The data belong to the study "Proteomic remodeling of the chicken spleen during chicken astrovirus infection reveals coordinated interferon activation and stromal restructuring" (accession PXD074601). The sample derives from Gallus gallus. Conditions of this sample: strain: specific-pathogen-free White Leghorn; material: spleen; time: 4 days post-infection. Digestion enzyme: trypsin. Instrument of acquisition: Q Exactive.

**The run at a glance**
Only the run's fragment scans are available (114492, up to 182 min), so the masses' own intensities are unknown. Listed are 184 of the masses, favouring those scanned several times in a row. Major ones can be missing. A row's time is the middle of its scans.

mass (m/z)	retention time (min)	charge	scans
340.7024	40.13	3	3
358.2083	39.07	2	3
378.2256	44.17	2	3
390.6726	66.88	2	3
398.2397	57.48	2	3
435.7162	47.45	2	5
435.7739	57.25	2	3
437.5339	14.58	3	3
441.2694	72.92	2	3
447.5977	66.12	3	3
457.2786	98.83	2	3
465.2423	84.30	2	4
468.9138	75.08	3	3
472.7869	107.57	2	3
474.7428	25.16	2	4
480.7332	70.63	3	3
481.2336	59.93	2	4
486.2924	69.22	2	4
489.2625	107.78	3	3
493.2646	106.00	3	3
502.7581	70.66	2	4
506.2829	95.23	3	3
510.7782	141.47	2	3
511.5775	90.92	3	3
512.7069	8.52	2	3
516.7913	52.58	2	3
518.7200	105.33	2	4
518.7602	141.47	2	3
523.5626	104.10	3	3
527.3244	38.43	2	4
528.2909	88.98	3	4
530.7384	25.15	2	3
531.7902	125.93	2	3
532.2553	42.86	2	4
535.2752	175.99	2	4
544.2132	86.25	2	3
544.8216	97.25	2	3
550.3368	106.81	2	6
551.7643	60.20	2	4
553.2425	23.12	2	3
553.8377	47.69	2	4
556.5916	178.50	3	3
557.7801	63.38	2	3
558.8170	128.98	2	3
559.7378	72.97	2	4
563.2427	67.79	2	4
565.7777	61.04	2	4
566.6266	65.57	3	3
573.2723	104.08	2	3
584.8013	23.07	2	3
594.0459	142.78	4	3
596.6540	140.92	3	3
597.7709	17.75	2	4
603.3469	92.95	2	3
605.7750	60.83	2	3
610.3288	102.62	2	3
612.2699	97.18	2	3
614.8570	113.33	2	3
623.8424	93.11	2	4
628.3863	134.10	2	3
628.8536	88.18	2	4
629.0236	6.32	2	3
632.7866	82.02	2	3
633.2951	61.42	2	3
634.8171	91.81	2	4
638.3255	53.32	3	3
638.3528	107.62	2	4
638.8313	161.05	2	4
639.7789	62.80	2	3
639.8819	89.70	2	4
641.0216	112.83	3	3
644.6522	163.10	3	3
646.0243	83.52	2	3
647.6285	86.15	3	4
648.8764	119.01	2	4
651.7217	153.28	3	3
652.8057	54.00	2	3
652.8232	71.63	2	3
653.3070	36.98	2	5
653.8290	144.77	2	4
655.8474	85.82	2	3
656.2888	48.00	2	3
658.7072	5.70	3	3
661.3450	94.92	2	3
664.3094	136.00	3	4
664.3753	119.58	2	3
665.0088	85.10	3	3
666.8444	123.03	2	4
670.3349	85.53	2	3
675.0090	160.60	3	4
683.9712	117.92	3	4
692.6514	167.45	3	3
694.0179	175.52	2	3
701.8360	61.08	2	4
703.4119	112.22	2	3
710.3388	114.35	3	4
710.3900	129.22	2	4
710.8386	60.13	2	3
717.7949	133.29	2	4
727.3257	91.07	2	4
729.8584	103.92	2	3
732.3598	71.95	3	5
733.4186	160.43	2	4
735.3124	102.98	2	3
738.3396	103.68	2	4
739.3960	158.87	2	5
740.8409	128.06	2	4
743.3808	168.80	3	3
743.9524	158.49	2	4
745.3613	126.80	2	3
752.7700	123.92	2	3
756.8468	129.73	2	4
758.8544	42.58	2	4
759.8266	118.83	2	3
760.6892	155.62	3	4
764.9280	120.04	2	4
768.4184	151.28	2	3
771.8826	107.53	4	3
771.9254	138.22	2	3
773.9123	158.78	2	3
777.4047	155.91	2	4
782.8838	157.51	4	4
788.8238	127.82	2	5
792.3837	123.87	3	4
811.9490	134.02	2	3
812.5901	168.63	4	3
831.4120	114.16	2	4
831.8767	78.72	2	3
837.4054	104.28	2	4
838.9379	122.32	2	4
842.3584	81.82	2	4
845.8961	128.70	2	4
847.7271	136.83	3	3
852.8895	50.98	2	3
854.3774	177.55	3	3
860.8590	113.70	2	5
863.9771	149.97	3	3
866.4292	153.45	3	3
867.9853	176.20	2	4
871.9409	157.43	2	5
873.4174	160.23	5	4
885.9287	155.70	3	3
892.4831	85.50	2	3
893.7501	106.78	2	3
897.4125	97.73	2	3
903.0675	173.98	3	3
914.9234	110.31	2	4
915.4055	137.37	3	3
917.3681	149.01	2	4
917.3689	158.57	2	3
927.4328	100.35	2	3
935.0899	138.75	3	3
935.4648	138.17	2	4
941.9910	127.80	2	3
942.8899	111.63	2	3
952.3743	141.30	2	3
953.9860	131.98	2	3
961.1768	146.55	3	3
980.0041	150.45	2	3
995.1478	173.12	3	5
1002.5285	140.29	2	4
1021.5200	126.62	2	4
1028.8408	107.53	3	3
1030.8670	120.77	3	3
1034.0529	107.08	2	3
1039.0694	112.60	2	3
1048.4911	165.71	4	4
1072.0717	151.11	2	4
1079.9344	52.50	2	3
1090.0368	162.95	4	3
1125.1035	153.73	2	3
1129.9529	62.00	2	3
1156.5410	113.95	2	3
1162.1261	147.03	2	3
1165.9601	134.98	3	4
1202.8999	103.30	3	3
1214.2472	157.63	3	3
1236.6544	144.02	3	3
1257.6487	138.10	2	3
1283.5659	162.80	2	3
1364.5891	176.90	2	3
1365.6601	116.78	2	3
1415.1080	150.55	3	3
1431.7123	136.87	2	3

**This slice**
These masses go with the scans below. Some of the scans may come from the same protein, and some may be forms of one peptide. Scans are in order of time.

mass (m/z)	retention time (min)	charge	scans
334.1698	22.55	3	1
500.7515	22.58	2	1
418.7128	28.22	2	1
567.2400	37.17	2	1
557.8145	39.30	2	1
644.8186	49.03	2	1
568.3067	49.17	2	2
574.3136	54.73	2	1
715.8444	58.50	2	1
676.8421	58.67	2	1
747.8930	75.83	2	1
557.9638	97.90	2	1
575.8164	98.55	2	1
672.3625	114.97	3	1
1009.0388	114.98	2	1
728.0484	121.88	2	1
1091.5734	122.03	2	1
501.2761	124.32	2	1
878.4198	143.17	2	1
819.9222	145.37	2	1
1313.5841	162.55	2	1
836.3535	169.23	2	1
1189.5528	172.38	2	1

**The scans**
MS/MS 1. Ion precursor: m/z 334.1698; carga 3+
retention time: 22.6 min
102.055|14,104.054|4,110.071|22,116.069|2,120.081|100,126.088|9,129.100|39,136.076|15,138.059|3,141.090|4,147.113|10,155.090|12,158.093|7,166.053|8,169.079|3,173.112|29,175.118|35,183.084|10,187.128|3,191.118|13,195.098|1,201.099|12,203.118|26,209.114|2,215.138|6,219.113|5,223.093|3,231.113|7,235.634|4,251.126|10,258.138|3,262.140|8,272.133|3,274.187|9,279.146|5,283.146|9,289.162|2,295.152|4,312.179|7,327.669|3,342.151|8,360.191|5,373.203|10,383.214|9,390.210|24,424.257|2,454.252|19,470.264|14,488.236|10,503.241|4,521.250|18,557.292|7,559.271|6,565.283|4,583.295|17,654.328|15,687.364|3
Putative peptide: AQFAEAAHR (almost certain)
Source protein: E3 UFM1-protein ligase 1 (UFL1, Q5ZMG1)
Assignments:
102.055|14 "E immonium",104.054|4 "unknown",110.071|22 "H immonium",116.069|2 "unknown",120.081|100 "F immonium",126.088|9 "unknown",129.100|39 "unknown",136.076|15 "unknown",138.059|3 "unknown",141.090|4 "unknown",147.113|10 "unknown",155.090|12 "unknown",158.093|7 "y1-NH3",166.053|8 "unknown",169.079|3 "unknown",173.112|29 "unknown",175.118|35 "y1",183.084|10 "unknown",187.128|3 "unknown",191.118|13 "unknown",195.098|1 "unknown",201.099|12 "unknown",203.118|26 "unknown",209.114|2 "unknown",215.138|6 "unknown",219.113|5 "y4-NH3²⁺",223.093|3 "unknown",231.113|7 "unknown",235.634|4 "unknown",251.126|10 "unknown",258.138|3 "unknown",262.140|8 "unknown",272.133|3 "unknown",274.187|9 "unknown",279.146|5 "unknown",283.146|9 "y5-H2O²⁺",289.162|2 "unknown",295.152|4 "y2-NH3",312.179|7 "y2",327.669|3 "y6²⁺",342.151|8 "unknown",360.191|5 "unknown",373.203|10 "unknown",383.214|9 "y3",390.210|24 "unknown",424.257|2 "unknown",454.252|19 "y4",470.264|14 "unknown",488.236|10 "unknown",503.241|4 "unknown",521.250|18 "unknown",557.292|7 "unknown",559.271|6 "unknown",565.283|4 "y5-H2O",583.295|17 "y5",654.328|15 "y6",687.364|3 "unknown"

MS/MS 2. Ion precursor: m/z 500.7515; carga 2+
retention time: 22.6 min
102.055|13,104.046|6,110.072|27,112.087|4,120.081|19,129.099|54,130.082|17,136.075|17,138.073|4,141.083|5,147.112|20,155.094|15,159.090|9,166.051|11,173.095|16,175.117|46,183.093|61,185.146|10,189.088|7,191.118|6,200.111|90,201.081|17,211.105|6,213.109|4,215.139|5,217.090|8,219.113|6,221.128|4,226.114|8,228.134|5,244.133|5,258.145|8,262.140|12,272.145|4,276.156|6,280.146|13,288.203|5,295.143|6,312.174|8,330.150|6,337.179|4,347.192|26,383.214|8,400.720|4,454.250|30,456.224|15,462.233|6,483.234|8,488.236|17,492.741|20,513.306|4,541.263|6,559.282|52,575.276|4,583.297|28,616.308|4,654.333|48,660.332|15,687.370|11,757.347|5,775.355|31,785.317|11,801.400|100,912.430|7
The same neutral mass as scan 1, in a different charge state and at about the same time. The peaks in common include scan 1's y1, y2, y3, y4, y5 and y6.
Putative peptide: AQFAEAAHR (almost certain)
Source protein: E3 UFM1-protein ligase 1 (UFL1, Q5ZMG1)
Assignments:
102.055|13 "E immonium",104.046|6 "unknown",110.072|27 "H immonium",112.087|4 "R-NH3 immonium",120.081|19 "F immonium",129.099|54 "unknown",130.082|17 "unknown",136.075|17 "unknown",138.073|4 "unknown",141.083|5 "unknown",147.112|20 "unknown",155.094|15 "unknown",159.090|9 "unknown",166.051|11 "unknown",173.095|16 "unknown",175.117|46 "y1",183.093|61 "unknown",185.146|10 "unknown",189.088|7 "unknown",191.118|6 "unknown",200.111|90 "unknown",201.081|17 "unknown",211.105|6 "unknown",213.109|4 "unknown",215.139|5 "unknown",217.090|8 "unknown",219.113|6 "y4-NH3²⁺",221.128|4 "unknown",226.114|8 "unknown",228.134|5 "unknown",244.133|5 "unknown",258.145|8 "unknown",262.140|12 "unknown",272.145|4 "unknown",276.156|6 "unknown",280.146|13 "unknown",288.203|5 "unknown",295.143|6 "unknown",312.174|8 "y2",330.150|6 "b3-NH3",337.179|4 "unknown",347.192|26 "unknown",383.214|8 "y3",400.720|4 "unknown",454.250|30 "y4",456.224|15 "y8-H2O²⁺",462.233|6 "unknown",483.234|8 "unknown",488.236|17 "unknown",492.741|20 "unknown",513.306|4 "unknown",541.263|6 "unknown",559.282|52 "unknown",575.276|4 "unknown",583.297|28 "y5",616.308|4 "unknown",654.333|48 "y6",660.332|15 "unknown",687.370|11 "unknown",757.347|5 "unknown",775.355|31 "unknown",785.317|11 "unknown",801.400|100 "y7",912.430|7 "y8-NH3"

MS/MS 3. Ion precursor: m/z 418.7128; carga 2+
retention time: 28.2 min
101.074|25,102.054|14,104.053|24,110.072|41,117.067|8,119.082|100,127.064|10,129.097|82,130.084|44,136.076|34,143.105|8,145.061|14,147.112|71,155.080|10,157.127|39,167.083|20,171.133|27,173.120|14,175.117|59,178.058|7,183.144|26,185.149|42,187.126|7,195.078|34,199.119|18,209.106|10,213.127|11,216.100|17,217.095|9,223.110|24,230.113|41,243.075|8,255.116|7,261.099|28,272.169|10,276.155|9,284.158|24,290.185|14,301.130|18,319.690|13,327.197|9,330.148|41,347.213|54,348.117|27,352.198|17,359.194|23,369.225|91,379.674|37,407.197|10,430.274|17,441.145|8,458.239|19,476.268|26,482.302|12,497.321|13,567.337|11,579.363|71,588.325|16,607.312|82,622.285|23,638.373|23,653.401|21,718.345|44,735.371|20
Putative peptide: TQMESLK (about even)
Source protein: Translin (TSN, P79769), if the peptide is right
Assignments:
101.074|25 "unknown",102.054|14 "E immonium",104.053|24 "M immonium",110.072|41 "unknown",117.067|8 "unknown",119.082|100 "unknown",127.064|10 "unknown",129.097|82 "unknown",130.084|44 "y1-NH3",136.076|34 "unknown",143.105|8 "unknown",145.061|14 "unknown",147.112|71 "y1",155.080|10 "unknown",157.127|39 "unknown",167.083|20 "unknown",171.133|27 "unknown",173.120|14 "unknown",175.117|59 "unknown",178.058|7 "unknown",183.144|26 "unknown",185.149|42 "unknown",187.126|7 "unknown",195.078|34 "unknown",199.119|18 "unknown",209.106|10 "unknown",213.127|11 "unknown",216.100|17 "unknown",217.095|9 "unknown",223.110|24 "unknown",230.113|41 "b2",243.075|8 "unknown",255.116|7 "unknown",261.099|28 "unknown",272.169|10 "unknown",276.155|9 "unknown",284.158|24 "unknown",290.185|14 "unknown",301.130|18 "unknown",319.690|13 "unknown",327.197|9 "unknown",330.148|41 "unknown",347.213|54 "unknown",348.117|27 "unknown",352.198|17 "unknown",359.194|23 "unknown",369.225|91 "unknown",379.674|37 "unknown",407.197|10 "unknown",430.274|17 "unknown",441.145|8 "unknown",458.239|19 "unknown",476.268|26 "y4",482.302|12 "unknown",497.321|13 "unknown",567.337|11 "unknown",579.363|71 "unknown",588.325|16 "unknown",607.312|82 "y5",622.285|23 "unknown",638.373|23 "unknown",653.401|21 "unknown",718.345|44 "y6-NH3",735.371|20 "y6"

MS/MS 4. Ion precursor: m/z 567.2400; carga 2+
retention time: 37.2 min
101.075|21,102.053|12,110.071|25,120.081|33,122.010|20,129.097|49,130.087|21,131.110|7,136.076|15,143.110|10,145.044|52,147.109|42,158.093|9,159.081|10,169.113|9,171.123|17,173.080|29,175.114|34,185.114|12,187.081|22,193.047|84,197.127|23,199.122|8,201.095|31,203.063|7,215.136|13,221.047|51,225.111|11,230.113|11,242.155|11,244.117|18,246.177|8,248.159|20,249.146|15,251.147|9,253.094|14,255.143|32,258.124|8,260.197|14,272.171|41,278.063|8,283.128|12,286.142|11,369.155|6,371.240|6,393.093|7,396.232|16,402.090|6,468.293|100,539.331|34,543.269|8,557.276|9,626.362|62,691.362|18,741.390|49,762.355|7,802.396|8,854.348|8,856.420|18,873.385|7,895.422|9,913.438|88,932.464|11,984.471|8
Putative peptide: C[Methylthio]AGDDSAPVPR (almost certain)
Source protein: Monocarboxylate transporter 10 (SLC16A10, A0A142EGP8)
Assignments:
101.075|21 "unknown",102.053|12 "unknown",110.071|25 "unknown",120.081|33 "unknown",122.010|20 "a1",129.097|49 "unknown",130.087|21 "unknown",131.110|7 "unknown",136.076|15 "unknown",143.110|10 "unknown",145.044|52 "unknown",147.109|42 "unknown",158.093|9 "y1-NH3",159.081|10 "unknown",169.113|9 "unknown",171.123|17 "unknown",173.080|29 "unknown",175.114|34 "unknown",185.114|12 "unknown",187.081|22 "unknown",193.047|84 "a2",197.127|23 "int. PV",199.122|8 "unknown",201.095|31 "unknown",203.063|7 "unknown",215.136|13 "unknown",221.047|51 "unknown",225.111|11 "unknown",230.113|11 "unknown",242.155|11 "unknown",244.117|18 "unknown",246.177|8 "unknown",248.159|20 "unknown",249.146|15 "unknown",251.147|9 "unknown",253.094|14 "unknown",255.143|32 "y2-NH3",258.124|8 "unknown",260.197|14 "unknown",272.171|41 "y2",278.063|8 "b3",283.128|12 "unknown",286.142|11 "unknown",369.155|6 "unknown",371.240|6 "y3",393.093|7 "b4",396.232|16 "unknown",402.090|6 "unknown",468.293|100 "y4",539.331|34 "y5",543.269|8 "unknown",557.276|9 "unknown",626.362|62 "y6",691.362|18 "unknown",741.390|49 "y7",762.355|7 "unknown",802.396|8 "unknown",854.348|8 "unknown",856.420|18 "y8",873.385|7 "unknown",895.422|9 "y9-H2O",913.438|88 "y9",932.464|11 "unknown",984.471|8 "y10"

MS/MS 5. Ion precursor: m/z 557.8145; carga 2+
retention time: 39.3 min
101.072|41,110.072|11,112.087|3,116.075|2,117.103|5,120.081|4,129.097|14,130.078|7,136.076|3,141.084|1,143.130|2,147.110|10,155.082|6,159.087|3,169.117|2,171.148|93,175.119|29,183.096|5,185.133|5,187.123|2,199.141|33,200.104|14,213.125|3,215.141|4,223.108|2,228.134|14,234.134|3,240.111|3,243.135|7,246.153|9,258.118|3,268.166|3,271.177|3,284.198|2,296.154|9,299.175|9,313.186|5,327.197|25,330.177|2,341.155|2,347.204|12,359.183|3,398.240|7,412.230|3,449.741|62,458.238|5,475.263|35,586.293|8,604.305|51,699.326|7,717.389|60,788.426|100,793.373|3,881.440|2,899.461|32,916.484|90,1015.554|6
Putative peptide: VVQALEQTAR (almost certain)
Source protein: Translin (TSN, P79769)
Assignments:
101.072|41 "Q immonium",110.072|11 "unknown",112.087|3 "R-NH3 immonium",116.075|2 "unknown",117.103|5 "unknown",120.081|4 "unknown",129.097|14 "unknown",130.078|7 "unknown",136.076|3 "unknown",141.084|1 "unknown",143.130|2 "unknown",147.110|10 "unknown",155.082|6 "unknown",159.087|3 "unknown",169.117|2 "unknown",171.148|93 "a2",175.119|29 "y1",183.096|5 "unknown",185.133|5 "unknown",187.123|2 "unknown",199.141|33 "unknown",200.104|14 "int. QA",213.125|3 "unknown",215.141|4 "int. LE-CO",223.108|2 "unknown",228.134|14 "int. VQ",234.134|3 "unknown",240.111|3 "unknown",243.135|7 "int. LE",246.153|9 "y2",258.118|3 "unknown",268.166|3 "unknown",271.177|3 "unknown",284.198|2 "unknown",296.154|9 "unknown",299.175|9 "unknown",313.186|5 "int. QAL",327.197|25 "unknown",330.177|2 "y3-NH3",341.155|2 "unknown",347.204|12 "y3",359.183|3 "unknown",398.240|7 "b4",412.230|3 "unknown",449.741|62 "y8-H2O²⁺",458.238|5 "y4-NH3",475.263|35 "y4",586.293|8 "y5-H2O",604.305|51 "y5",699.326|7 "unknown",717.389|60 "y6",788.426|100 "y7",793.373|3 "unknown",881.440|2 "unknown",899.461|32 "y8-NH3",916.484|90 "y8",1015.554|6 "y9"

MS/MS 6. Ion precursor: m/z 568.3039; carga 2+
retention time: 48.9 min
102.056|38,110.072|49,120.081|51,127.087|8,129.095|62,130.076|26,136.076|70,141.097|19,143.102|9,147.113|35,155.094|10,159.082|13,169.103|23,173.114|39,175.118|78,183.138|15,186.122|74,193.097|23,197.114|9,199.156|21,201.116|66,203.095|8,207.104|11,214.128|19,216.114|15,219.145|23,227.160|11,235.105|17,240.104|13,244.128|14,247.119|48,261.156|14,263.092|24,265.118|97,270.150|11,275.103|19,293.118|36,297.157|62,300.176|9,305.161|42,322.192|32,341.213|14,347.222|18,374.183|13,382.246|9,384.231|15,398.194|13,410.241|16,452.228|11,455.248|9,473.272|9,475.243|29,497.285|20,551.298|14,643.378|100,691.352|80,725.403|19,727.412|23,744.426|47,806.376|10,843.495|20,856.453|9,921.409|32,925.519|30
Putative peptide: EYVTPAQISK (highly likely)
Source protein: E3 UFM1-protein ligase 1 (UFL1, Q5ZMG1)
Assignments:
102.056|38 "a1",110.072|49 "unknown",120.081|51 "unknown",127.087|8 "unknown",129.095|62 "unknown",130.076|26 "unknown",136.076|70 "Y immonium",141.097|19 "unknown",143.102|9 "unknown",147.113|35 "y1",155.094|10 "unknown",159.082|13 "unknown",169.103|23 "unknown",173.114|39 "unknown",175.118|78 "unknown",183.138|15 "unknown",186.122|74 "unknown",193.097|23 "unknown",197.114|9 "unknown",199.156|21 "unknown",201.116|66 "unknown",203.095|8 "unknown",207.104|11 "unknown",214.128|19 "unknown",216.114|15 "unknown",219.145|23 "unknown",227.160|11 "unknown",235.105|17 "unknown",240.104|13 "unknown",244.128|14 "unknown",247.119|48 "unknown",261.156|14 "unknown",263.092|24 "unknown",265.118|97 "a2",270.150|11 "unknown",275.103|19 "b2-H2O",293.118|36 "unknown",297.157|62 "int. PAQ",300.176|9 "unknown",305.161|42 "unknown",322.192|32 "y6²⁺",341.213|14 "unknown",347.222|18 "unknown",374.183|13 "unknown",382.246|9 "unknown",384.231|15 "unknown",398.194|13 "unknown",410.241|16 "int. PAQI",452.228|11 "unknown",455.248|9 "unknown",473.272|9 "unknown",475.243|29 "unknown",497.285|20 "unknown",551.298|14 "unknown",643.378|100 "y6",691.352|80 "unknown",725.403|19 "unknown",727.412|23 "unknown",744.426|47 "y7",806.376|10 "unknown",843.495|20 "y8",856.453|9 "unknown",921.409|32 "unknown",925.519|30 "unknown"

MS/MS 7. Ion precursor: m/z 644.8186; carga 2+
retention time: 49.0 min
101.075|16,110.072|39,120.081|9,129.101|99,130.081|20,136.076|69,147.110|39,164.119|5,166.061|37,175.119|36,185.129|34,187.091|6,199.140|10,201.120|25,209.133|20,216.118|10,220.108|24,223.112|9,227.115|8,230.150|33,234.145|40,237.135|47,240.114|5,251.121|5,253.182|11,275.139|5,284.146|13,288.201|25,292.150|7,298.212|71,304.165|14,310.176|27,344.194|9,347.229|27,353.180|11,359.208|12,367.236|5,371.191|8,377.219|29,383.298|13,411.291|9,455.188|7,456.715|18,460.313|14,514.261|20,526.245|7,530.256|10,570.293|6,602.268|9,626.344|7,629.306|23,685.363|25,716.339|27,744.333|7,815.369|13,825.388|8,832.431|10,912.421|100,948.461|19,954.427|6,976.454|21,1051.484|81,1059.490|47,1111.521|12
Putative peptide: TKFPADQYYR (almost certain)
Source protein: Translin (TSN, P79769)
Assignments:
101.075|16 "unknown",110.072|39 "unknown",120.081|9 "F immonium",129.101|99 "unknown",130.081|20 "unknown",136.076|69 "Y immonium",147.110|39 "unknown",164.119|5 "unknown",166.061|37 "unknown",175.119|36 "y1",185.129|34 "unknown",187.091|6 "unknown",199.140|10 "unknown",201.120|25 "unknown",209.133|20 "unknown",216.118|10 "unknown",220.108|24 "unknown",223.112|9 "unknown",227.115|8 "unknown",230.150|33 "b2",234.145|40 "unknown",237.135|47 "unknown",240.114|5 "unknown",251.121|5 "unknown",253.182|11 "unknown",275.139|5 "unknown",284.146|13 "unknown",288.201|25 "unknown",292.150|7 "unknown",298.212|71 "unknown",304.165|14 "unknown",310.176|27 "unknown",344.194|9 "unknown",347.229|27 "unknown",353.180|11 "unknown",359.208|12 "b3-H2O",367.236|5 "unknown",371.191|8 "unknown",377.219|29 "b3",383.298|13 "unknown",411.291|9 "unknown",455.188|7 "unknown",456.715|18 "y7²⁺",460.313|14 "unknown",514.261|20 "unknown",526.245|7 "unknown",530.256|10 "unknown",570.293|6 "unknown",602.268|9 "unknown",626.344|7 "unknown",629.306|23 "y4",685.363|25 "unknown",716.339|27 "unknown",744.333|7 "y5",815.369|13 "y6",825.388|8 "unknown",832.431|10 "unknown",912.421|100 "y7",948.461|19 "unknown",954.427|6 "unknown",976.454|21 "unknown",1051.484|81 "unknown",1059.490|47 "y8",1111.521|12 "unknown"
Likely co-fragmented peptide: LREDMAPYYK [z=2] - 310.176 (y2) | 514.261 (b4) | 570.293 (y4) | 716.339 (b6) | 976.454 (b8)

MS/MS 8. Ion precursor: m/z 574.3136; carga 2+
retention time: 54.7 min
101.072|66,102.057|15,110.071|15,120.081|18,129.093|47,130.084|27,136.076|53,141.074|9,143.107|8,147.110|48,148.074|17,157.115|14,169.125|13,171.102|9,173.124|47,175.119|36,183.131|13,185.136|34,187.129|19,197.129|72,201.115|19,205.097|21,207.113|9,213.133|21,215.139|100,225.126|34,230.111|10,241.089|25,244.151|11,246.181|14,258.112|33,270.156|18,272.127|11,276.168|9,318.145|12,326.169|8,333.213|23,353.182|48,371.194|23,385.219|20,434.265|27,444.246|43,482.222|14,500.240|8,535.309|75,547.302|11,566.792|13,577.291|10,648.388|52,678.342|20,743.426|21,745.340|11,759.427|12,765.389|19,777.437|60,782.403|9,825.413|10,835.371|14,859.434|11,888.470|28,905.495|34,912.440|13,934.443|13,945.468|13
Putative peptide: ELQEITTSVK (almost certain)
Source protein: E3 UFM1-protein ligase 1 (UFL1, Q5ZMG1)
Assignments:
101.072|66 "Q immonium",102.057|15 "a1",110.071|15 "unknown",120.081|18 "unknown",129.093|47 "unknown",130.084|27 "unknown",136.076|53 "unknown",141.074|9 "unknown",143.107|8 "unknown",147.110|48 "y1",148.074|17 "unknown",157.115|14 "unknown",169.125|13 "unknown",171.102|9 "unknown",173.124|47 "unknown",175.119|36 "unknown",183.131|13 "unknown",185.136|34 "unknown",187.129|19 "unknown",197.129|72 "unknown",201.115|19 "unknown",205.097|21 "unknown",207.113|9 "unknown",213.133|21 "unknown",215.139|100 "a2",225.126|34 "b2-H2O",230.111|10 "unknown",241.089|25 "unknown",244.151|11 "unknown",246.181|14 "y2",258.112|33 "unknown",270.156|18 "unknown",272.127|11 "unknown",276.168|9 "unknown",318.145|12 "unknown",326.169|8 "unknown",333.213|23 "y3",353.182|48 "b3-H2O",371.194|23 "b3",385.219|20 "unknown",434.265|27 "y4",444.246|43 "y8-H2O²⁺",482.222|14 "b4-H2O",500.240|8 "b4",535.309|75 "y5",547.302|11 "unknown",566.792|13 "unknown",577.291|10 "unknown",648.388|52 "y6",678.342|20 "unknown",743.426|21 "unknown",745.340|11 "unknown",759.427|12 "y7-H2O",765.389|19 "unknown",777.437|60 "y7",782.403|9 "unknown",825.413|10 "unknown",835.371|14 "unknown",859.434|11 "unknown",888.470|28 "y8-NH3",905.495|34 "y8",912.440|13 "unknown",934.443|13 "unknown",945.468|13 "unknown"

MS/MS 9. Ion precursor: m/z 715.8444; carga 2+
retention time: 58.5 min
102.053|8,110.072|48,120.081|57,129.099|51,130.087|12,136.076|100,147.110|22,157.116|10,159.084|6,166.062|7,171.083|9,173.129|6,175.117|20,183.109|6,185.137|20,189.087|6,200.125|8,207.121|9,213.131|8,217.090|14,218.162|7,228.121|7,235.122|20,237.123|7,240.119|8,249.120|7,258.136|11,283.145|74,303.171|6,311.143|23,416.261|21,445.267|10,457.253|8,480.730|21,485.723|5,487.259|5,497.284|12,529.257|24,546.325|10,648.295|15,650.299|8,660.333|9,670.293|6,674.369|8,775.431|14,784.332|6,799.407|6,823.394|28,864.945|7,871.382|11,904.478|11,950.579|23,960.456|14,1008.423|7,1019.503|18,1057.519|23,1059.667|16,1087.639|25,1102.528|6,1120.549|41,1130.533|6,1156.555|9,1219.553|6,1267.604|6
Putative peptide: YFTDETQTNLAK (almost certain)
Source protein: E3 UFM1-protein ligase 1 (UFL1, Q5ZMG1)
Assignments:
102.053|8 "unknown",110.072|48 "unknown",120.081|57 "F immonium",129.099|51 "unknown",130.087|12 "y1-NH3",136.076|100 "Y immonium",147.110|22 "unknown",157.116|10 "unknown",159.084|6 "unknown",166.062|7 "unknown",171.083|9 "unknown",173.129|6 "unknown",175.117|20 "unknown",183.109|6 "unknown",185.137|20 "unknown",189.087|6 "unknown",200.125|8 "unknown",207.121|9 "unknown",213.131|8 "unknown",217.090|14 "unknown",218.162|7 "unknown",228.121|7 "unknown",235.122|20 "unknown",237.123|7 "unknown",240.119|8 "unknown",249.120|7 "unknown",258.136|11 "unknown",283.145|74 "a2",303.171|6 "unknown",311.143|23 "b2",416.261|21 "unknown",445.267|10 "unknown",457.253|8 "unknown",480.730|21 "unknown",485.723|5 "unknown",487.259|5 "unknown",497.284|12 "unknown",529.257|24 "unknown",546.325|10 "y5",648.295|15 "unknown",650.299|8 "unknown",660.333|9 "unknown",670.293|6 "unknown",674.369|8 "unknown",775.431|14 "y7",784.332|6 "unknown",799.407|6 "unknown",823.394|28 "unknown",864.945|7 "unknown",871.382|11 "unknown",904.478|11 "y8",950.579|23 "unknown",960.456|14 "unknown",1008.423|7 "unknown",1019.503|18 "y9",1057.519|23 "unknown",1059.667|16 "unknown",1087.639|25 "unknown",1102.528|6 "y10-H2O",1120.549|41 "y10",1130.533|6 "unknown",1156.555|9 "unknown",1219.553|6 "unknown",1267.604|6 "y11"

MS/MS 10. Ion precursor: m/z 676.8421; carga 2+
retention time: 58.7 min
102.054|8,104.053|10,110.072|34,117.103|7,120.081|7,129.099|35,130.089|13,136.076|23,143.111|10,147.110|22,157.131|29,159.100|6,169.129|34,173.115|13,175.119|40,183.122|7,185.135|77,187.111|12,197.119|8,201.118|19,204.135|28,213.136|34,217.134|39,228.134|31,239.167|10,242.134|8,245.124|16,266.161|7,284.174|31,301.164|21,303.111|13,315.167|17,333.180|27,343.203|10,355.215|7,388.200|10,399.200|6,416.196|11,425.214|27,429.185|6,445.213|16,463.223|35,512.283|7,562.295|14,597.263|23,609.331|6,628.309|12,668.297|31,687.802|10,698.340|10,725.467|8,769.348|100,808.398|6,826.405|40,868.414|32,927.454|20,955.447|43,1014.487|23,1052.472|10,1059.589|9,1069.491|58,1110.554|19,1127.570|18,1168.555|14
Putative peptide: LAVNSVTAGDYSR (almost certain)
Source protein: Translin (TSN, P79769)
Assignments:
102.054|8 "unknown",104.053|10 "unknown",110.072|34 "unknown",117.103|7 "unknown",120.081|7 "unknown",129.099|35 "unknown",130.089|13 "unknown",136.076|23 "Y immonium",143.111|10 "unknown",147.110|22 "unknown",157.131|29 "a2",159.100|6 "unknown",169.129|34 "unknown",173.115|13 "unknown",175.119|40 "y1",183.122|7 "unknown",185.135|77 "unknown",187.111|12 "unknown",197.119|8 "unknown",201.118|19 "unknown",204.135|28 "unknown",213.136|34 "unknown",217.134|39 "unknown",228.134|31 "unknown",239.167|10 "unknown",242.134|8 "unknown",245.124|16 "y2-NH3",266.161|7 "unknown",284.174|31 "unknown",301.164|21 "unknown",303.111|13 "unknown",315.167|17 "unknown",333.180|27 "unknown",343.203|10 "unknown",355.215|7 "unknown",388.200|10 "unknown",399.200|6 "unknown",416.196|11 "unknown",425.214|27 "y3",429.185|6 "unknown",445.213|16 "unknown",463.223|35 "unknown",512.283|7 "unknown",562.295|14 "unknown",597.263|23 "y5",609.331|6 "unknown",628.309|12 "unknown",668.297|31 "y6",687.802|10 "unknown",698.340|10 "unknown",725.467|8 "unknown",769.348|100 "y7",808.398|6 "unknown",826.405|40 "unknown",868.414|32 "y8",927.454|20 "unknown",955.447|43 "y9",1014.487|23 "unknown",1052.472|10 "y10-NH3",1059.589|9 "unknown",1069.491|58 "y10",1110.554|19 "unknown",1127.570|18 "unknown",1168.555|14 "y11"

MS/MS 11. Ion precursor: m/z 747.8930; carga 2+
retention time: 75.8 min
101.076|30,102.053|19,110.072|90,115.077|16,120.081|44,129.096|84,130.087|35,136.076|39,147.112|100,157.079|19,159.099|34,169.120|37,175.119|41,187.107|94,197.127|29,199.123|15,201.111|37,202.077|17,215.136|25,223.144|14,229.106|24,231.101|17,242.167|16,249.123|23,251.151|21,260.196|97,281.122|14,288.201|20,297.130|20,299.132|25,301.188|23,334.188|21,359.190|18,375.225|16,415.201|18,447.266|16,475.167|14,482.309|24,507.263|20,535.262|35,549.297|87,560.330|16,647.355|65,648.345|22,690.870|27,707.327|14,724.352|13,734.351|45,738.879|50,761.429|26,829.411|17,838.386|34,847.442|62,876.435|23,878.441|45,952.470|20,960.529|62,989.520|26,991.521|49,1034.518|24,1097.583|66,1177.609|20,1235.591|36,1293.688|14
Putative peptide: NSPVHLITEEDLK (almost certain)
Source protein: E3 UFM1-protein ligase 1 (UFL1, Q5ZMG1)
Assignments:
101.076|30 "unknown",102.053|19 "unknown",110.072|90 "H immonium",115.077|16 "unknown",120.081|44 "unknown",129.096|84 "unknown",130.087|35 "y1-NH3",136.076|39 "unknown",147.112|100 "y1",157.079|19 "unknown",159.099|34 "unknown",169.120|37 "unknown",175.119|41 "unknown",187.107|94 "unknown",197.127|29 "int. PV",199.123|15 "unknown",201.111|37 "unknown",202.077|17 "unknown",215.136|25 "unknown",223.144|14 "unknown",229.106|24 "unknown",231.101|17 "unknown",242.167|16 "unknown",249.123|23 "unknown",251.151|21 "int. HL",260.196|97 "y2",281.122|14 "b3-H2O",288.201|20 "unknown",297.130|20 "unknown",299.132|25 "b3",301.188|23 "unknown",334.188|21 "int. PVH",359.190|18 "unknown",375.225|16 "y3",415.201|18 "unknown",447.266|16 "unknown",475.167|14 "int. TEED",482.309|24 "unknown",507.263|20 "a5",535.262|35 "b5",549.297|87 "y9²⁺",560.330|16 "unknown",647.355|65 "y11²⁺",648.345|22 "b6",690.870|27 "y12²⁺",707.327|14 "unknown",724.352|13 "unknown",734.351|45 "y6",738.879|50 "p-H2O²⁺",761.429|26 "b7",829.411|17 "unknown",838.386|34 "unknown",847.442|62 "y7",876.435|23 "unknown",878.441|45 "unknown",952.470|20 "unknown",960.529|62 "y8",989.520|26 "unknown",991.521|49 "b9",1034.518|24 "unknown",1097.583|66 "y9",1177.609|20 "unknown",1235.591|36 "b11",1293.688|14 "y11"

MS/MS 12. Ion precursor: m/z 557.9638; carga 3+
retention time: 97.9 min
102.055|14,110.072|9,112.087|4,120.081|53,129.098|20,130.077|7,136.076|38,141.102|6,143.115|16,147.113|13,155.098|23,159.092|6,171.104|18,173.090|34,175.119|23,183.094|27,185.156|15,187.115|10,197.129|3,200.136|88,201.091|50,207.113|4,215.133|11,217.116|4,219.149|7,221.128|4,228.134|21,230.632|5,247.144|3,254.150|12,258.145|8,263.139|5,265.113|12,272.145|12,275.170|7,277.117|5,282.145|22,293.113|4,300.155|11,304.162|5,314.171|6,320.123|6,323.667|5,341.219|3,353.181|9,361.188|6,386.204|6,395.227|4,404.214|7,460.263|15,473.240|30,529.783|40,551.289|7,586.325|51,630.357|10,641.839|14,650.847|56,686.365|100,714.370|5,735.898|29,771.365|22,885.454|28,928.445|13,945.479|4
Putative peptide: EAVAEILGIEADRER via the M+1 peak (almost certain)
Source protein: Translin (TSN, P79769)
Assignments:
102.055|14 "a1",110.072|9 "unknown",112.087|4 "R-NH3 immonium",120.081|53 "unknown",129.098|20 "unknown",130.077|7 "unknown",136.076|38 "unknown",141.102|6 "unknown",143.115|16 "unknown",147.113|13 "unknown",155.098|23 "unknown",159.092|6 "unknown",171.104|18 "unknown",173.090|34 "a2",175.119|23 "y1",183.094|27 "unknown",185.156|15 "unknown",187.115|10 "unknown",197.129|3 "unknown",200.136|88 "unknown",201.091|50 "unknown",207.113|4 "unknown",215.133|11 "unknown",217.116|4 "unknown",219.149|7 "unknown",221.128|4 "unknown",228.134|21 "unknown",230.632|5 "y3²⁺",247.144|3 "unknown",254.150|12 "unknown",258.145|8 "unknown",263.139|5 "unknown",265.113|12 "unknown",272.145|12 "unknown",275.170|7 "unknown",277.117|5 "unknown",282.145|22 "b3-H2O",293.113|4 "unknown",300.155|11 "b3",304.162|5 "y2",314.171|6 "int. AEI",320.123|6 "unknown",323.667|5 "y5²⁺",341.219|3 "unknown",353.181|9 "b4-H2O",361.188|6 "unknown",386.204|6 "unknown",395.227|4 "unknown",404.214|7 "unknown",460.263|15 "y3",473.240|30 "y8²⁺",529.783|40 "y9²⁺",551.289|7 "unknown",586.325|51 "y10²⁺",630.357|10 "unknown",641.839|14 "y11-H2O²⁺",650.847|56 "y11²⁺",686.365|100 "y12²⁺",714.370|5 "unknown",735.898|29 "y13²⁺",771.365|22 "unknown",885.454|28 "unknown",928.445|13 "y8-NH3",945.479|4 "y8"

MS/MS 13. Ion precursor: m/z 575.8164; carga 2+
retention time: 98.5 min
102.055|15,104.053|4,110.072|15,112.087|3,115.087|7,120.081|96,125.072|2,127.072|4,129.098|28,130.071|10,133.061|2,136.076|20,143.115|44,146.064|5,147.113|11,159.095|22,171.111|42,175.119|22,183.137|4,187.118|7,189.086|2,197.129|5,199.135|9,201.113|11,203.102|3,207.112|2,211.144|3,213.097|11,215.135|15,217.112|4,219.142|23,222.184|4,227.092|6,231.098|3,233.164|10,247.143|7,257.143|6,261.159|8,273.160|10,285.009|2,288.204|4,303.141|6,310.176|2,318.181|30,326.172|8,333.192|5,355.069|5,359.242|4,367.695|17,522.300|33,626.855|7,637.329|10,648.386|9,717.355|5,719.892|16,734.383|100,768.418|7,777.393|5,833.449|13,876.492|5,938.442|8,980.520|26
Putative peptide: AVFVPDIYAR (almost certain)
Source protein: E3 UFM1-protein ligase 1 (UFL1, Q5ZMG1)
Assignments:
102.055|15 "unknown",104.053|4 "unknown",110.072|15 "unknown",112.087|3 "R-NH3 immonium",115.087|7 "unknown",120.081|96 "F immonium",125.072|2 "unknown",127.072|4 "unknown",129.098|28 "unknown",130.071|10 "unknown",133.061|2 "unknown",136.076|20 "Y immonium",143.115|44 "a2",146.064|5 "unknown",147.113|11 "unknown",159.095|22 "unknown",171.111|42 "b2",175.119|22 "y1",183.137|4 "unknown",187.118|7 "unknown",189.086|2 "unknown",197.129|5 "int. VP",199.135|9 "unknown",201.113|11 "unknown",203.102|3 "unknown",207.112|2 "unknown",211.144|3 "unknown",213.097|11 "unknown",215.135|15 "unknown",217.112|4 "unknown",219.142|23 "unknown",222.184|4 "unknown",227.092|6 "unknown",231.098|3 "unknown",233.164|10 "unknown",247.143|7 "int. VF",257.143|6 "unknown",261.159|8 "unknown",273.160|10 "unknown",285.009|2 "unknown",288.204|4 "unknown",303.141|6 "unknown",310.176|2 "unknown",318.181|30 "b3",326.172|8 "int. PDI",333.192|5 "unknown",355.069|5 "unknown",359.242|4 "unknown",367.695|17 "y6²⁺",522.300|33 "y4",626.855|7 "unknown",637.329|10 "y5",648.386|9 "unknown",717.355|5 "y6-NH3",719.892|16 "unknown",734.383|100 "y6",768.418|7 "unknown",777.393|5 "unknown",833.449|13 "y7",876.492|5 "unknown",938.442|8 "unknown",980.520|26 "y8"

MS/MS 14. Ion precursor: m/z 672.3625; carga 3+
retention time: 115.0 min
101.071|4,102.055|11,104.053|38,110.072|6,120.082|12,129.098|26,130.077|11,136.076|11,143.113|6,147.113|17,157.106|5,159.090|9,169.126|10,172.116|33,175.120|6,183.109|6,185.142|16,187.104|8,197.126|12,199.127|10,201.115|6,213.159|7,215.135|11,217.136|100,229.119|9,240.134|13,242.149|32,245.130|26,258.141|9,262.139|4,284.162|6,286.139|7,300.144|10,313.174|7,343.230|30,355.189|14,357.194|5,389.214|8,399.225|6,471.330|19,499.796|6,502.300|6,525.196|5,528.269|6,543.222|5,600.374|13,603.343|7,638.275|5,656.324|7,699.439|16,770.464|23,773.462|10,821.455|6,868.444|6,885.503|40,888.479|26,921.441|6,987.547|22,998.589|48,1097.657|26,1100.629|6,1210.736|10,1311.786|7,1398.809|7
Putative peptide: MLENESTLVLDAVEKPVK (almost certain)
Source protein: Monocarboxylate transporter 10 (SLC16A10, A0A142EGP8)
Assignments:
101.071|4 "unknown",102.055|11 "E immonium",104.053|38 "M immonium",110.072|6 "unknown",120.082|12 "unknown",129.098|26 "unknown",130.077|11 "unknown",136.076|11 "unknown",143.113|6 "unknown",147.113|17 "y1",157.106|5 "unknown",159.090|9 "unknown",169.126|10 "unknown",172.116|33 "unknown",175.120|6 "unknown",183.109|6 "unknown",185.142|16 "unknown",187.104|8 "unknown",197.126|12 "int. PV",199.127|10 "unknown",201.115|6 "unknown",213.159|7 "int. LV",215.135|11 "unknown",217.136|100 "a2",229.119|9 "int. LD",240.134|13 "unknown",242.149|32 "unknown",245.130|26 "b2",258.141|9 "unknown",262.139|4 "unknown",284.162|6 "unknown",286.139|7 "int. DAV",300.144|10 "unknown",313.174|7 "unknown",343.230|30 "y3",355.189|14 "unknown",357.194|5 "unknown",389.214|8 "unknown",399.225|6 "int. VLDA",471.330|19 "y4",499.796|6 "y9²⁺",502.300|6 "unknown",525.196|5 "unknown",528.269|6 "unknown",543.222|5 "unknown",600.374|13 "y5",603.343|7 "unknown",638.275|5 "unknown",656.324|7 "unknown",699.439|16 "y6",770.464|23 "y7",773.462|10 "unknown",821.455|6 "y15²⁺",868.444|6 "unknown",885.503|40 "y8",888.479|26 "unknown",921.441|6 "unknown",987.547|22 "unknown",998.589|48 "y9",1097.657|26 "y10",1100.629|6 "unknown",1210.736|10 "y11",1311.786|7 "y12",1398.809|7 "y13"

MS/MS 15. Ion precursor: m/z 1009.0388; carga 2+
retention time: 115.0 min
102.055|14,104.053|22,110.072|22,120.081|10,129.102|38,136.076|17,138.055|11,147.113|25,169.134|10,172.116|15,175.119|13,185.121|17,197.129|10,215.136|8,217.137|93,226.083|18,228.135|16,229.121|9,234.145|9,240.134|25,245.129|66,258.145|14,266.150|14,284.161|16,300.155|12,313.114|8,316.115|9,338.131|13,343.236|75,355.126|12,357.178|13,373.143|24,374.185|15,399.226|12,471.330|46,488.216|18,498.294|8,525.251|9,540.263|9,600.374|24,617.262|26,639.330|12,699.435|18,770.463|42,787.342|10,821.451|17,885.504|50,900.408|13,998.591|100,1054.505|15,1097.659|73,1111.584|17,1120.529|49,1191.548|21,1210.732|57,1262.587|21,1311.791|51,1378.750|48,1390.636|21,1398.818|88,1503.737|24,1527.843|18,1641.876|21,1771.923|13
Putative peptide: MLENESTLVLDAVEKPVK via the M+2 peak (almost certain)
Source protein: Monocarboxylate transporter 10 (SLC16A10, A0A142EGP8)
Assignments:
102.055|14 "E immonium",104.053|22 "M immonium",110.072|22 "unknown",120.081|10 "unknown",129.102|38 "y1-H2O",136.076|17 "unknown",138.055|11 "unknown",147.113|25 "y1",169.134|10 "int. PV-CO",172.116|15 "unknown",175.119|13 "unknown",185.121|17 "unknown",197.129|10 "int. PV",215.136|8 "unknown",217.137|93 "a2",226.083|18 "unknown",228.135|16 "unknown",229.121|9 "unknown",234.145|9 "unknown",240.134|25 "int. EK-H2O",245.129|66 "b2",258.145|14 "int. EK",266.150|14 "unknown",284.161|16 "unknown",300.155|12 "int. LDA",313.114|8 "unknown",316.115|9 "unknown",338.131|13 "unknown",343.236|75 "y3",355.126|12 "unknown",357.178|13 "int. LEN",373.143|24 "unknown",374.185|15 "unknown",399.226|12 "int. VLDA",471.330|46 "y4",488.216|18 "b4",498.294|8 "unknown",525.251|9 "unknown",540.263|9 "unknown",600.374|24 "y5",617.262|26 "b5",639.330|12 "unknown",699.435|18 "y6",770.463|42 "y7",787.342|10 "b7-H2O",821.451|17 "y15²⁺",885.504|50 "y8",900.408|13 "b8-H2O",998.591|100 "y9",1054.505|15 "unknown",1097.659|73 "y10",1111.584|17 "unknown",1120.529|49 "unknown",1191.548|21 "unknown",1210.732|57 "y11",1262.587|21 "unknown",1311.791|51 "y12",1378.750|48 "unknown",1390.636|21 "unknown",1398.818|88 "y13",1503.737|24 "unknown",1527.843|18 "y14",1641.876|21 "y15",1771.923|13 "unknown"

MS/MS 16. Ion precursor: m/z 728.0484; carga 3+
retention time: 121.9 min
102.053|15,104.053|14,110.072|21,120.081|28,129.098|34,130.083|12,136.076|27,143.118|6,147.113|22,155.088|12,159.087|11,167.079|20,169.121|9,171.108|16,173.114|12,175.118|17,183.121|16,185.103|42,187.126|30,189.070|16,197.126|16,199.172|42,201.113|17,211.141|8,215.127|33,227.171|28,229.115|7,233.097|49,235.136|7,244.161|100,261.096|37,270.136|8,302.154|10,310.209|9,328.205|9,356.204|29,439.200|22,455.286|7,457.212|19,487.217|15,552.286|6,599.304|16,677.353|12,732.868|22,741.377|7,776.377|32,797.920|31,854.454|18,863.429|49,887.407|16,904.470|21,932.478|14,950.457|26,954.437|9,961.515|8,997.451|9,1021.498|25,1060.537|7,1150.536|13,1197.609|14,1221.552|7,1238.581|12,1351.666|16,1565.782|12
Putative peptide: EMLTLLQGVHQGAGFQDIPK (almost certain)
Source protein: a variant or close relative of Translin (TSN, P79769)
Assignments:
102.053|15 "a1",104.053|14 "M immonium",110.072|21 "H immonium",120.081|28 "F immonium",129.098|34 "unknown",130.083|12 "unknown",136.076|27 "unknown",143.118|6 "unknown",147.113|22 "y1",155.088|12 "unknown",159.087|11 "unknown",167.079|20 "unknown",169.121|9 "unknown",171.108|16 "unknown",173.114|12 "unknown",175.118|17 "unknown",183.121|16 "unknown",185.103|42 "unknown",187.126|30 "unknown",189.070|16 "unknown",197.126|16 "unknown",199.172|42 "unknown",201.113|17 "unknown",211.141|8 "unknown",215.127|33 "unknown",227.171|28 "unknown",229.115|7 "unknown",233.097|49 "a2",235.136|7 "unknown",244.161|100 "y2",261.096|37 "unknown",270.136|8 "unknown",302.154|10 "unknown",310.209|9 "unknown",328.205|9 "unknown",356.204|29 "unknown",439.200|22 "unknown",455.286|7 "unknown",457.212|19 "b4-H2O",487.217|15 "unknown",552.286|6 "unknown",599.304|16 "y11²⁺",677.353|12 "y13²⁺",732.868|22 "y14-NH3²⁺",741.377|7 "y14²⁺",776.377|32 "unknown",797.920|31 "y15²⁺",854.454|18 "y16²⁺",863.429|49 "unknown",887.407|16 "unknown",904.470|21 "unknown",932.478|14 "y9",950.457|26 "unknown",954.437|9 "unknown",961.515|8 "y18²⁺",997.451|9 "unknown",1021.498|25 "unknown",1060.537|7 "y10",1150.536|13 "unknown",1197.609|14 "y11",1221.552|7 "unknown",1238.581|12 "unknown",1351.666|16 "unknown",1565.782|12 "b15-NH3"

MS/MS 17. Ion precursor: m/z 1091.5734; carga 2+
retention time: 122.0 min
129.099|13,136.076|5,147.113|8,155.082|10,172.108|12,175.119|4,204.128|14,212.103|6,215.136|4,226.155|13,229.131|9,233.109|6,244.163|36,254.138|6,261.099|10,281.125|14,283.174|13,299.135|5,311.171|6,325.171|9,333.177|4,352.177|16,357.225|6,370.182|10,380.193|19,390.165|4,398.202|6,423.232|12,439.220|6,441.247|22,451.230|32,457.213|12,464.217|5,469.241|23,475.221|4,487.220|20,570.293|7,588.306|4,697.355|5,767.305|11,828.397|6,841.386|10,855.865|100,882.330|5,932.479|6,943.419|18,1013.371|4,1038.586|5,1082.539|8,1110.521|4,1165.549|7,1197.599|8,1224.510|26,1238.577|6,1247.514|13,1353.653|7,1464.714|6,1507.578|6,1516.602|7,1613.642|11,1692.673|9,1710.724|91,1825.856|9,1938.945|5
The same neutral mass as scan 16, in a different charge state and at about the same time. Recurring here: that scan's y1, y2, y9 and y11.
Putative peptide: EMLTLLQGVHQGAGFQDIPK (highly likely)
Source protein: a variant or close relative of Translin (TSN, P79769)
Assignments:
129.099|13 "unknown",136.076|5 "unknown",147.113|8 "y1",155.082|10 "unknown",172.108|12 "unknown",175.119|4 "unknown",204.128|14 "unknown",212.103|6 "unknown",215.136|4 "unknown",226.155|13 "y2-H2O",229.131|9 "unknown",233.109|6 "unknown",244.163|36 "y2",254.138|6 "unknown",261.099|10 "unknown",281.125|14 "unknown",283.174|13 "unknown",299.135|5 "unknown",311.171|6 "unknown",325.171|9 "unknown",333.177|4 "unknown",352.177|16 "unknown",357.225|6 "unknown",370.182|10 "unknown",380.193|19 "unknown",390.165|4 "unknown",398.202|6 "unknown",423.232|12 "unknown",439.220|6 "unknown",441.247|22 "unknown",451.230|32 "unknown",457.213|12 "b4-H2O",464.217|5 "unknown",469.241|23 "unknown",475.221|4 "b4",487.220|20 "unknown",570.293|7 "b5-H2O",588.306|4 "b5",697.355|5 "unknown",767.305|11 "unknown",828.397|6 "unknown",841.386|10 "unknown",855.865|100 "unknown",882.330|5 "unknown",932.479|6 "y9",943.419|18 "unknown",1013.371|4 "unknown",1038.586|5 "unknown",1082.539|8 "unknown",1110.521|4 "unknown",1165.549|7 "unknown",1197.599|8 "y11",1224.510|26 "unknown",1238.577|6 "unknown",1247.514|13 "unknown",1353.653|7 "unknown",1464.714|6 "y14-NH3",1507.578|6 "unknown",1516.602|7 "unknown",1613.642|11 "unknown",1692.673|9 "unknown",1710.724|91 "unknown",1825.856|9 "b17",1938.945|5 "b18"

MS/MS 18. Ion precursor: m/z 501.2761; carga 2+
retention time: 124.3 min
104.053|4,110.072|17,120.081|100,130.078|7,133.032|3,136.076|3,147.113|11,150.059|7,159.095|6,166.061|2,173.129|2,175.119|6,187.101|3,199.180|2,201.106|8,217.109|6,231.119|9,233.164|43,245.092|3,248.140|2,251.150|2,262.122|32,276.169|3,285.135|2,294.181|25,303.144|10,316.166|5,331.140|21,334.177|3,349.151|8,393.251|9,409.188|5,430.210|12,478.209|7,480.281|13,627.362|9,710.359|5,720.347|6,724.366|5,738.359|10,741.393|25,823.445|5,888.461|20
Putative peptide: IFNFSVFK (almost certain)
Source protein: Monocarboxylate transporter 10 (SLC16A10, A0A142EGP8)
Assignments:
104.053|4 "unknown",110.072|17 "unknown",120.081|100 "F immonium",130.078|7 "unknown",133.032|3 "unknown",136.076|3 "unknown",147.113|11 "y1",150.059|7 "unknown",159.095|6 "unknown",166.061|2 "unknown",173.129|2 "unknown",175.119|6 "unknown",187.101|3 "unknown",199.180|2 "unknown",201.106|8 "unknown",217.109|6 "unknown",231.119|9 "unknown",233.164|43 "a2",245.092|3 "unknown",248.140|2 "unknown",251.150|2 "unknown",262.122|32 "unknown",276.169|3 "y2-H2O",285.135|2 "unknown",294.181|25 "y2",303.144|10 "unknown",316.166|5 "int. FSV-H2O",331.140|21 "int. NFS-H2O",334.177|3 "int. FSV",349.151|8 "int. NFS",393.251|9 "y3",409.188|5 "int. FNF",430.210|12 "unknown",478.209|7 "unknown",480.281|13 "y4",627.362|9 "unknown",710.359|5 "unknown",720.347|6 "unknown",724.366|5 "y6-NH3",738.359|10 "unknown",741.393|25 "y6",823.445|5 "unknown",888.461|20 "y7"

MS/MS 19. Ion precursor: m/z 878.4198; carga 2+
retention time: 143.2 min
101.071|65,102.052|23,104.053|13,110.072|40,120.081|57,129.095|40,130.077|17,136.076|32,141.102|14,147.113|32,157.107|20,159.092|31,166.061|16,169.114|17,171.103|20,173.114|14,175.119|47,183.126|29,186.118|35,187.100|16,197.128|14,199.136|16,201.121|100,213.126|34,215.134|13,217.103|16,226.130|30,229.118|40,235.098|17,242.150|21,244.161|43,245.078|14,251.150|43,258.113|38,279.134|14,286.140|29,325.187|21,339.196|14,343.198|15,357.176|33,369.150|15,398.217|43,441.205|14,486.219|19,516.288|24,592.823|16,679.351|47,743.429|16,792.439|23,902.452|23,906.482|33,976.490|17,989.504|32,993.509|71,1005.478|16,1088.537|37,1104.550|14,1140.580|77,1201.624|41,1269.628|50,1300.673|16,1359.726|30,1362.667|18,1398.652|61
Putative peptide: DLQEEFSNLYNNIR via the M+1 peak (almost certain)
Source protein: E3 UFM1-protein ligase 1 (UFL1, Q5ZMG1)
Assignments:
101.071|65 "Q immonium",102.052|23 "unknown",104.053|13 "unknown",110.072|40 "unknown",120.081|57 "F immonium",129.095|40 "unknown",130.077|17 "unknown",136.076|32 "Y immonium",141.102|14 "unknown",147.113|32 "unknown",157.107|20 "y1-H2O",159.092|31 "unknown",166.061|16 "unknown",169.114|17 "unknown",171.103|20 "unknown",173.114|14 "unknown",175.119|47 "y1",183.126|29 "unknown",186.118|35 "unknown",187.100|16 "unknown",197.128|14 "unknown",199.136|16 "unknown",201.121|100 "a2",213.126|34 "unknown",215.134|13 "unknown",217.103|16 "unknown",226.130|30 "unknown",229.118|40 "b2",235.098|17 "unknown",242.150|21 "unknown",244.161|43 "unknown",245.078|14 "unknown",251.150|43 "unknown",258.113|38 "unknown",279.134|14 "unknown",286.140|29 "unknown",325.187|21 "unknown",339.196|14 "unknown",343.198|15 "unknown",357.176|33 "b3",369.150|15 "unknown",398.217|43 "unknown",441.205|14 "unknown",486.219|19 "b4",516.288|24 "y4",592.823|16 "unknown",679.351|47 "y5",743.429|16 "unknown",792.439|23 "y6",902.452|23 "unknown",906.482|33 "y7",976.490|17 "y8-NH3",989.504|32 "unknown",993.509|71 "y8",1005.478|16 "unknown",1088.537|37 "unknown",1104.550|14 "unknown",1140.580|77 "y9",1201.624|41 "unknown",1269.628|50 "y10",1300.673|16 "unknown",1359.726|30 "unknown",1362.667|18 "unknown",1398.652|61 "y11"

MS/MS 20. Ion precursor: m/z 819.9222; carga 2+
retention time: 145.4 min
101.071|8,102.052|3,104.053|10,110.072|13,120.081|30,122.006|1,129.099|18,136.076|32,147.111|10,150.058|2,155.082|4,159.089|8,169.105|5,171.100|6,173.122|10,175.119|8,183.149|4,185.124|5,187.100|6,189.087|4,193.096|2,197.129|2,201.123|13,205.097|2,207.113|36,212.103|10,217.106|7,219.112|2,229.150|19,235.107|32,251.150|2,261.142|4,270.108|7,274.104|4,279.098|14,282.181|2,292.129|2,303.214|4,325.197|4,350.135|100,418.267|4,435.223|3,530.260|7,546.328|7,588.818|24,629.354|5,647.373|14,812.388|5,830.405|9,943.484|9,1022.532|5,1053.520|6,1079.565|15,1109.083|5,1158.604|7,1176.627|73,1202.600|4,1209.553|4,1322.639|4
Putative peptide: AYDLPGDFLTQALSK (almost certain)
Source protein: E3 UFM1-protein ligase 1 (UFL1, Q5ZMG1)
Assignments:
101.071|8 "Q immonium",102.052|3 "unknown",104.053|10 "unknown",110.072|13 "unknown",120.081|30 "F immonium",122.006|1 "unknown",129.099|18 "unknown",136.076|32 "Y immonium",147.111|10 "y1",150.058|2 "unknown",155.082|4 "int. PG",159.089|8 "unknown",169.105|5 "unknown",171.100|6 "unknown",173.122|10 "unknown",175.119|8 "unknown",183.149|4 "unknown",185.124|5 "unknown",187.100|6 "unknown",189.087|4 "unknown",193.096|2 "unknown",197.129|2 "unknown",201.123|13 "int. LS",205.097|2 "unknown",207.113|36 "a2",212.103|10 "unknown",217.106|7 "unknown",219.112|2 "unknown",229.150|19 "unknown",235.107|32 "b2",251.150|2 "unknown",261.142|4 "unknown",270.108|7 "int. PGD",274.104|4 "unknown",279.098|14 "int. YD",282.181|2 "unknown",292.129|2 "unknown",303.214|4 "unknown",325.197|4 "unknown",350.135|100 "b3",418.267|4 "y4",435.223|3 "unknown",530.260|7 "int. PGDFL",546.328|7 "y5",588.818|24 "y11²⁺",629.354|5 "y6-H2O",647.373|14 "y6",812.388|5 "unknown",830.405|9 "unknown",943.484|9 "unknown",1022.532|5 "unknown",1053.520|6 "unknown",1079.565|15 "y10",1109.083|5 "unknown",1158.604|7 "y11-H2O",1176.627|73 "y11",1202.600|4 "unknown",1209.553|4 "unknown",1322.639|4 "unknown"

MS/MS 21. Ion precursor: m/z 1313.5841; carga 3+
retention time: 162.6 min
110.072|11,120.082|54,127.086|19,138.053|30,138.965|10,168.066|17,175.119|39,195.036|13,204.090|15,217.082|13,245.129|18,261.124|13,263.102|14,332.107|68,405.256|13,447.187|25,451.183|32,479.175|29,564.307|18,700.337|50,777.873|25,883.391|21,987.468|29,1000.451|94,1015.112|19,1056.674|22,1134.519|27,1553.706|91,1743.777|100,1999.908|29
Putative peptide: unassigned

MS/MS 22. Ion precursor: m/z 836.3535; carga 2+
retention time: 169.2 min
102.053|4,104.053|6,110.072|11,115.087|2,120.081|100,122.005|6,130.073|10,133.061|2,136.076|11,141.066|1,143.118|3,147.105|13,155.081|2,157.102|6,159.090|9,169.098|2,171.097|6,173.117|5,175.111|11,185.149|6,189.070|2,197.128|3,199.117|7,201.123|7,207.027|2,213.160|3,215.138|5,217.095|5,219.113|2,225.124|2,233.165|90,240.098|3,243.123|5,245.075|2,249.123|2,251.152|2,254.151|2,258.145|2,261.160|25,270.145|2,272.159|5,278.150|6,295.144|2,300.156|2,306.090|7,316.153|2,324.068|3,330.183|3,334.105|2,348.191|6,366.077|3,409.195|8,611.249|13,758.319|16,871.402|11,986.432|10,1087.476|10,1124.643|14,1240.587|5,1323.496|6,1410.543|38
Putative peptide: FISSC[Methylthio]TDLFSDMMK via the M+1 peak (almost certain)
Source protein: E3 UFM1-protein ligase 1 (UFL1, Q5ZMG1)
Assignments:
102.053|4 "unknown",104.053|6 "M immonium",110.072|11 "unknown",115.087|2 "unknown",120.081|100 "F immonium",122.005|6 "unknown",130.073|10 "unknown",133.061|2 "unknown",136.076|11 "unknown",141.066|1 "unknown",143.118|3 "unknown",147.105|13 "unknown",155.081|2 "unknown",157.102|6 "unknown",159.090|9 "unknown",169.098|2 "unknown",171.097|6 "unknown",173.117|5 "unknown",175.111|11 "unknown",185.149|6 "unknown",189.070|2 "unknown",197.128|3 "unknown",199.117|7 "unknown",201.123|7 "int. IS",207.027|2 "unknown",213.160|3 "unknown",215.138|5 "unknown",217.095|5 "unknown",219.113|2 "unknown",225.124|2 "unknown",233.165|90 "a2",240.098|3 "unknown",243.123|5 "unknown",245.075|2 "unknown",249.123|2 "unknown",251.152|2 "unknown",254.151|2 "unknown",258.145|2 "unknown",261.160|25 "b2",270.145|2 "unknown",272.159|5 "unknown",278.150|6 "y2",295.144|2 "unknown",300.156|2 "unknown",306.090|7 "unknown",316.153|2 "unknown",324.068|3 "int. SSC[Methylthio]",330.183|3 "b3-H2O",334.105|2 "int. SDM",348.191|6 "b3",366.077|3 "int. C[Methylthio]TD",409.195|8 "y3",611.249|13 "y5",758.319|16 "y6",871.402|11 "y7",986.432|10 "y8",1087.476|10 "y9",1124.643|14 "unknown",1240.587|5 "unknown",1323.496|6 "y11",1410.543|38 "y12"

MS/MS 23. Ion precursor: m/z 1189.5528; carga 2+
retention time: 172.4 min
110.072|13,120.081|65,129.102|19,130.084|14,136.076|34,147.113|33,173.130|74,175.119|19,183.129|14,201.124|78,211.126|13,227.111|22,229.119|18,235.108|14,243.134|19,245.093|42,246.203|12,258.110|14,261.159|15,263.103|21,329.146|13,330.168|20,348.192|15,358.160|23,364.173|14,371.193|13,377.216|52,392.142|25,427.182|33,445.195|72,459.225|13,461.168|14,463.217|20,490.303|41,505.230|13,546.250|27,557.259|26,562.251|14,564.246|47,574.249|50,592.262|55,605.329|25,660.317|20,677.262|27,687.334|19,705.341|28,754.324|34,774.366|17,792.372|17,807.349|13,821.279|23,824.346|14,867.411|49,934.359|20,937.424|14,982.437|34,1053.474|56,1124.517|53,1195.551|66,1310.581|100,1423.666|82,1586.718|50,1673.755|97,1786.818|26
Putative peptide: SLEDFLSYLDAAADIC[Methylthio]DIMVK (almost certain)
Source protein: E3 UFM1-protein ligase 1 (UFL1, Q5ZMG1)
Assignments:
110.072|13 "unknown",120.081|65 "F immonium",129.102|19 "y1-H2O",130.084|14 "y1-NH3",136.076|34 "Y immonium",147.113|33 "y1",173.130|74 "a2",175.119|19 "unknown",183.129|14 "unknown",201.124|78 "b2",211.126|13 "unknown",227.111|22 "unknown",229.119|18 "int. LD",235.108|14 "int. DF-CO",243.134|19 "int. LE",245.093|42 "unknown",246.203|12 "unknown",258.110|14 "unknown",261.159|15 "int. FL",263.103|21 "int. DF",329.146|13 "int. DAAA",330.168|20 "b3",348.192|15 "int. FLS",358.160|23 "int. LED",364.173|14 "unknown",371.193|13 "int. LDAA",377.216|52 "y3",392.142|25 "int. EDF",427.182|33 "b4-H2O",445.195|72 "b4",459.225|13 "int. DIMV",461.168|14 "unknown",463.217|20 "int. DFLS",490.303|41 "y4",505.230|13 "int. LEDF",546.250|27 "unknown",557.259|26 "unknown",562.251|14 "unknown",564.246|47 "unknown",574.249|50 "b5-H2O",592.262|55 "b5",605.329|25 "y5",660.317|20 "unknown",677.262|27 "unknown",687.334|19 "b6-H2O",705.341|28 "b6",754.324|34 "y6",774.366|17 "b7-H2O",792.372|17 "b7",807.349|13 "unknown",821.279|23 "unknown",824.346|14 "unknown",867.411|49 "y7",934.359|20 "unknown",937.424|14 "b8-H2O",982.437|34 "y8",1053.474|56 "y9",1124.517|53 "y10",1195.551|66 "y11",1310.581|100 "y12",1423.666|82 "y13",1586.718|50 "y14",1673.755|97 "y15",1786.818|26 "y16"

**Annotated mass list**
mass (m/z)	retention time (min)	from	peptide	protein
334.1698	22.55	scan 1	AQFAEAAHR	UFL1
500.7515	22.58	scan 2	AQFAEAAHR	UFL1
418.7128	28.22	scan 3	TQMESLK (uncertain)	TSN, if the peptide is right
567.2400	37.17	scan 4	C[Methylthio]AGDDSAPVPR	SLC16A10
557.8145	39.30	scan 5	VVQALEQTAR	TSN
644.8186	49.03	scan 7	TKFPADQYYR	TSN
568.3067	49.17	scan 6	EYVTPAQISK	UFL1
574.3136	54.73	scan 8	ELQEITTSVK	UFL1
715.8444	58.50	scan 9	YFTDETQTNLAK	UFL1
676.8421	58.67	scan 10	LAVNSVTAGDYSR	TSN
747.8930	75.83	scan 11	NSPVHLITEEDLK	UFL1
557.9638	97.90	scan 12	EAVAEILGIEADRER via the M+1 peak	TSN
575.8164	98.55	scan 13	AVFVPDIYAR	UFL1
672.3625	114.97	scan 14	MLENESTLVLDAVEKPVK	SLC16A10
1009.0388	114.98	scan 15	MLENESTLVLDAVEKPVK via the M+2 peak	SLC16A10
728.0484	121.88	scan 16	EMLTLLQGVHQGAGFQDIPK	a variant or close relative of TSN
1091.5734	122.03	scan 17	EMLTLLQGVHQGAGFQDIPK	a variant or close relative of TSN
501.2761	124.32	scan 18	IFNFSVFK	SLC16A10
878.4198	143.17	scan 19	DLQEEFSNLYNNIR via the M+1 peak	UFL1
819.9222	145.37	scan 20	AYDLPGDFLTQALSK	UFL1
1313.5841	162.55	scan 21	unassigned	-
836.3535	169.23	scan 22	FISSC[Methylthio]TDLFSDMMK via the M+1 peak	UFL1
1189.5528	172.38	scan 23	SLEDFLSYLDAAADIC[Methylthio]DIMVK	UFL1

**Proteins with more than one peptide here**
- Scans 1, 2, 6, 8, 9, 11, 13, 19, 20, 22 and 23: 10 peptides of E3 UFM1-protein ligase 1 (UFL1, Q5ZMG1). These scans cover residues 18-26, 55-64, 145-159, 242-251, 368-381, 390-402, 539-552, 560-571, 634-654 and 766-775 of its 789 residues.
- Scans 4, 14, 15 and 18: 3 peptides of Monocarboxylate transporter 10 (SLC16A10, A0A142EGP8). These scans cover residues 35-45, 271-278 and 482-499 of its 505 residues.
- Scans 5, 7, 10, 12, 16 and 17: 5 peptides of Translin (TSN, P79769) or of its close relatives. Scan 3 may belong here too.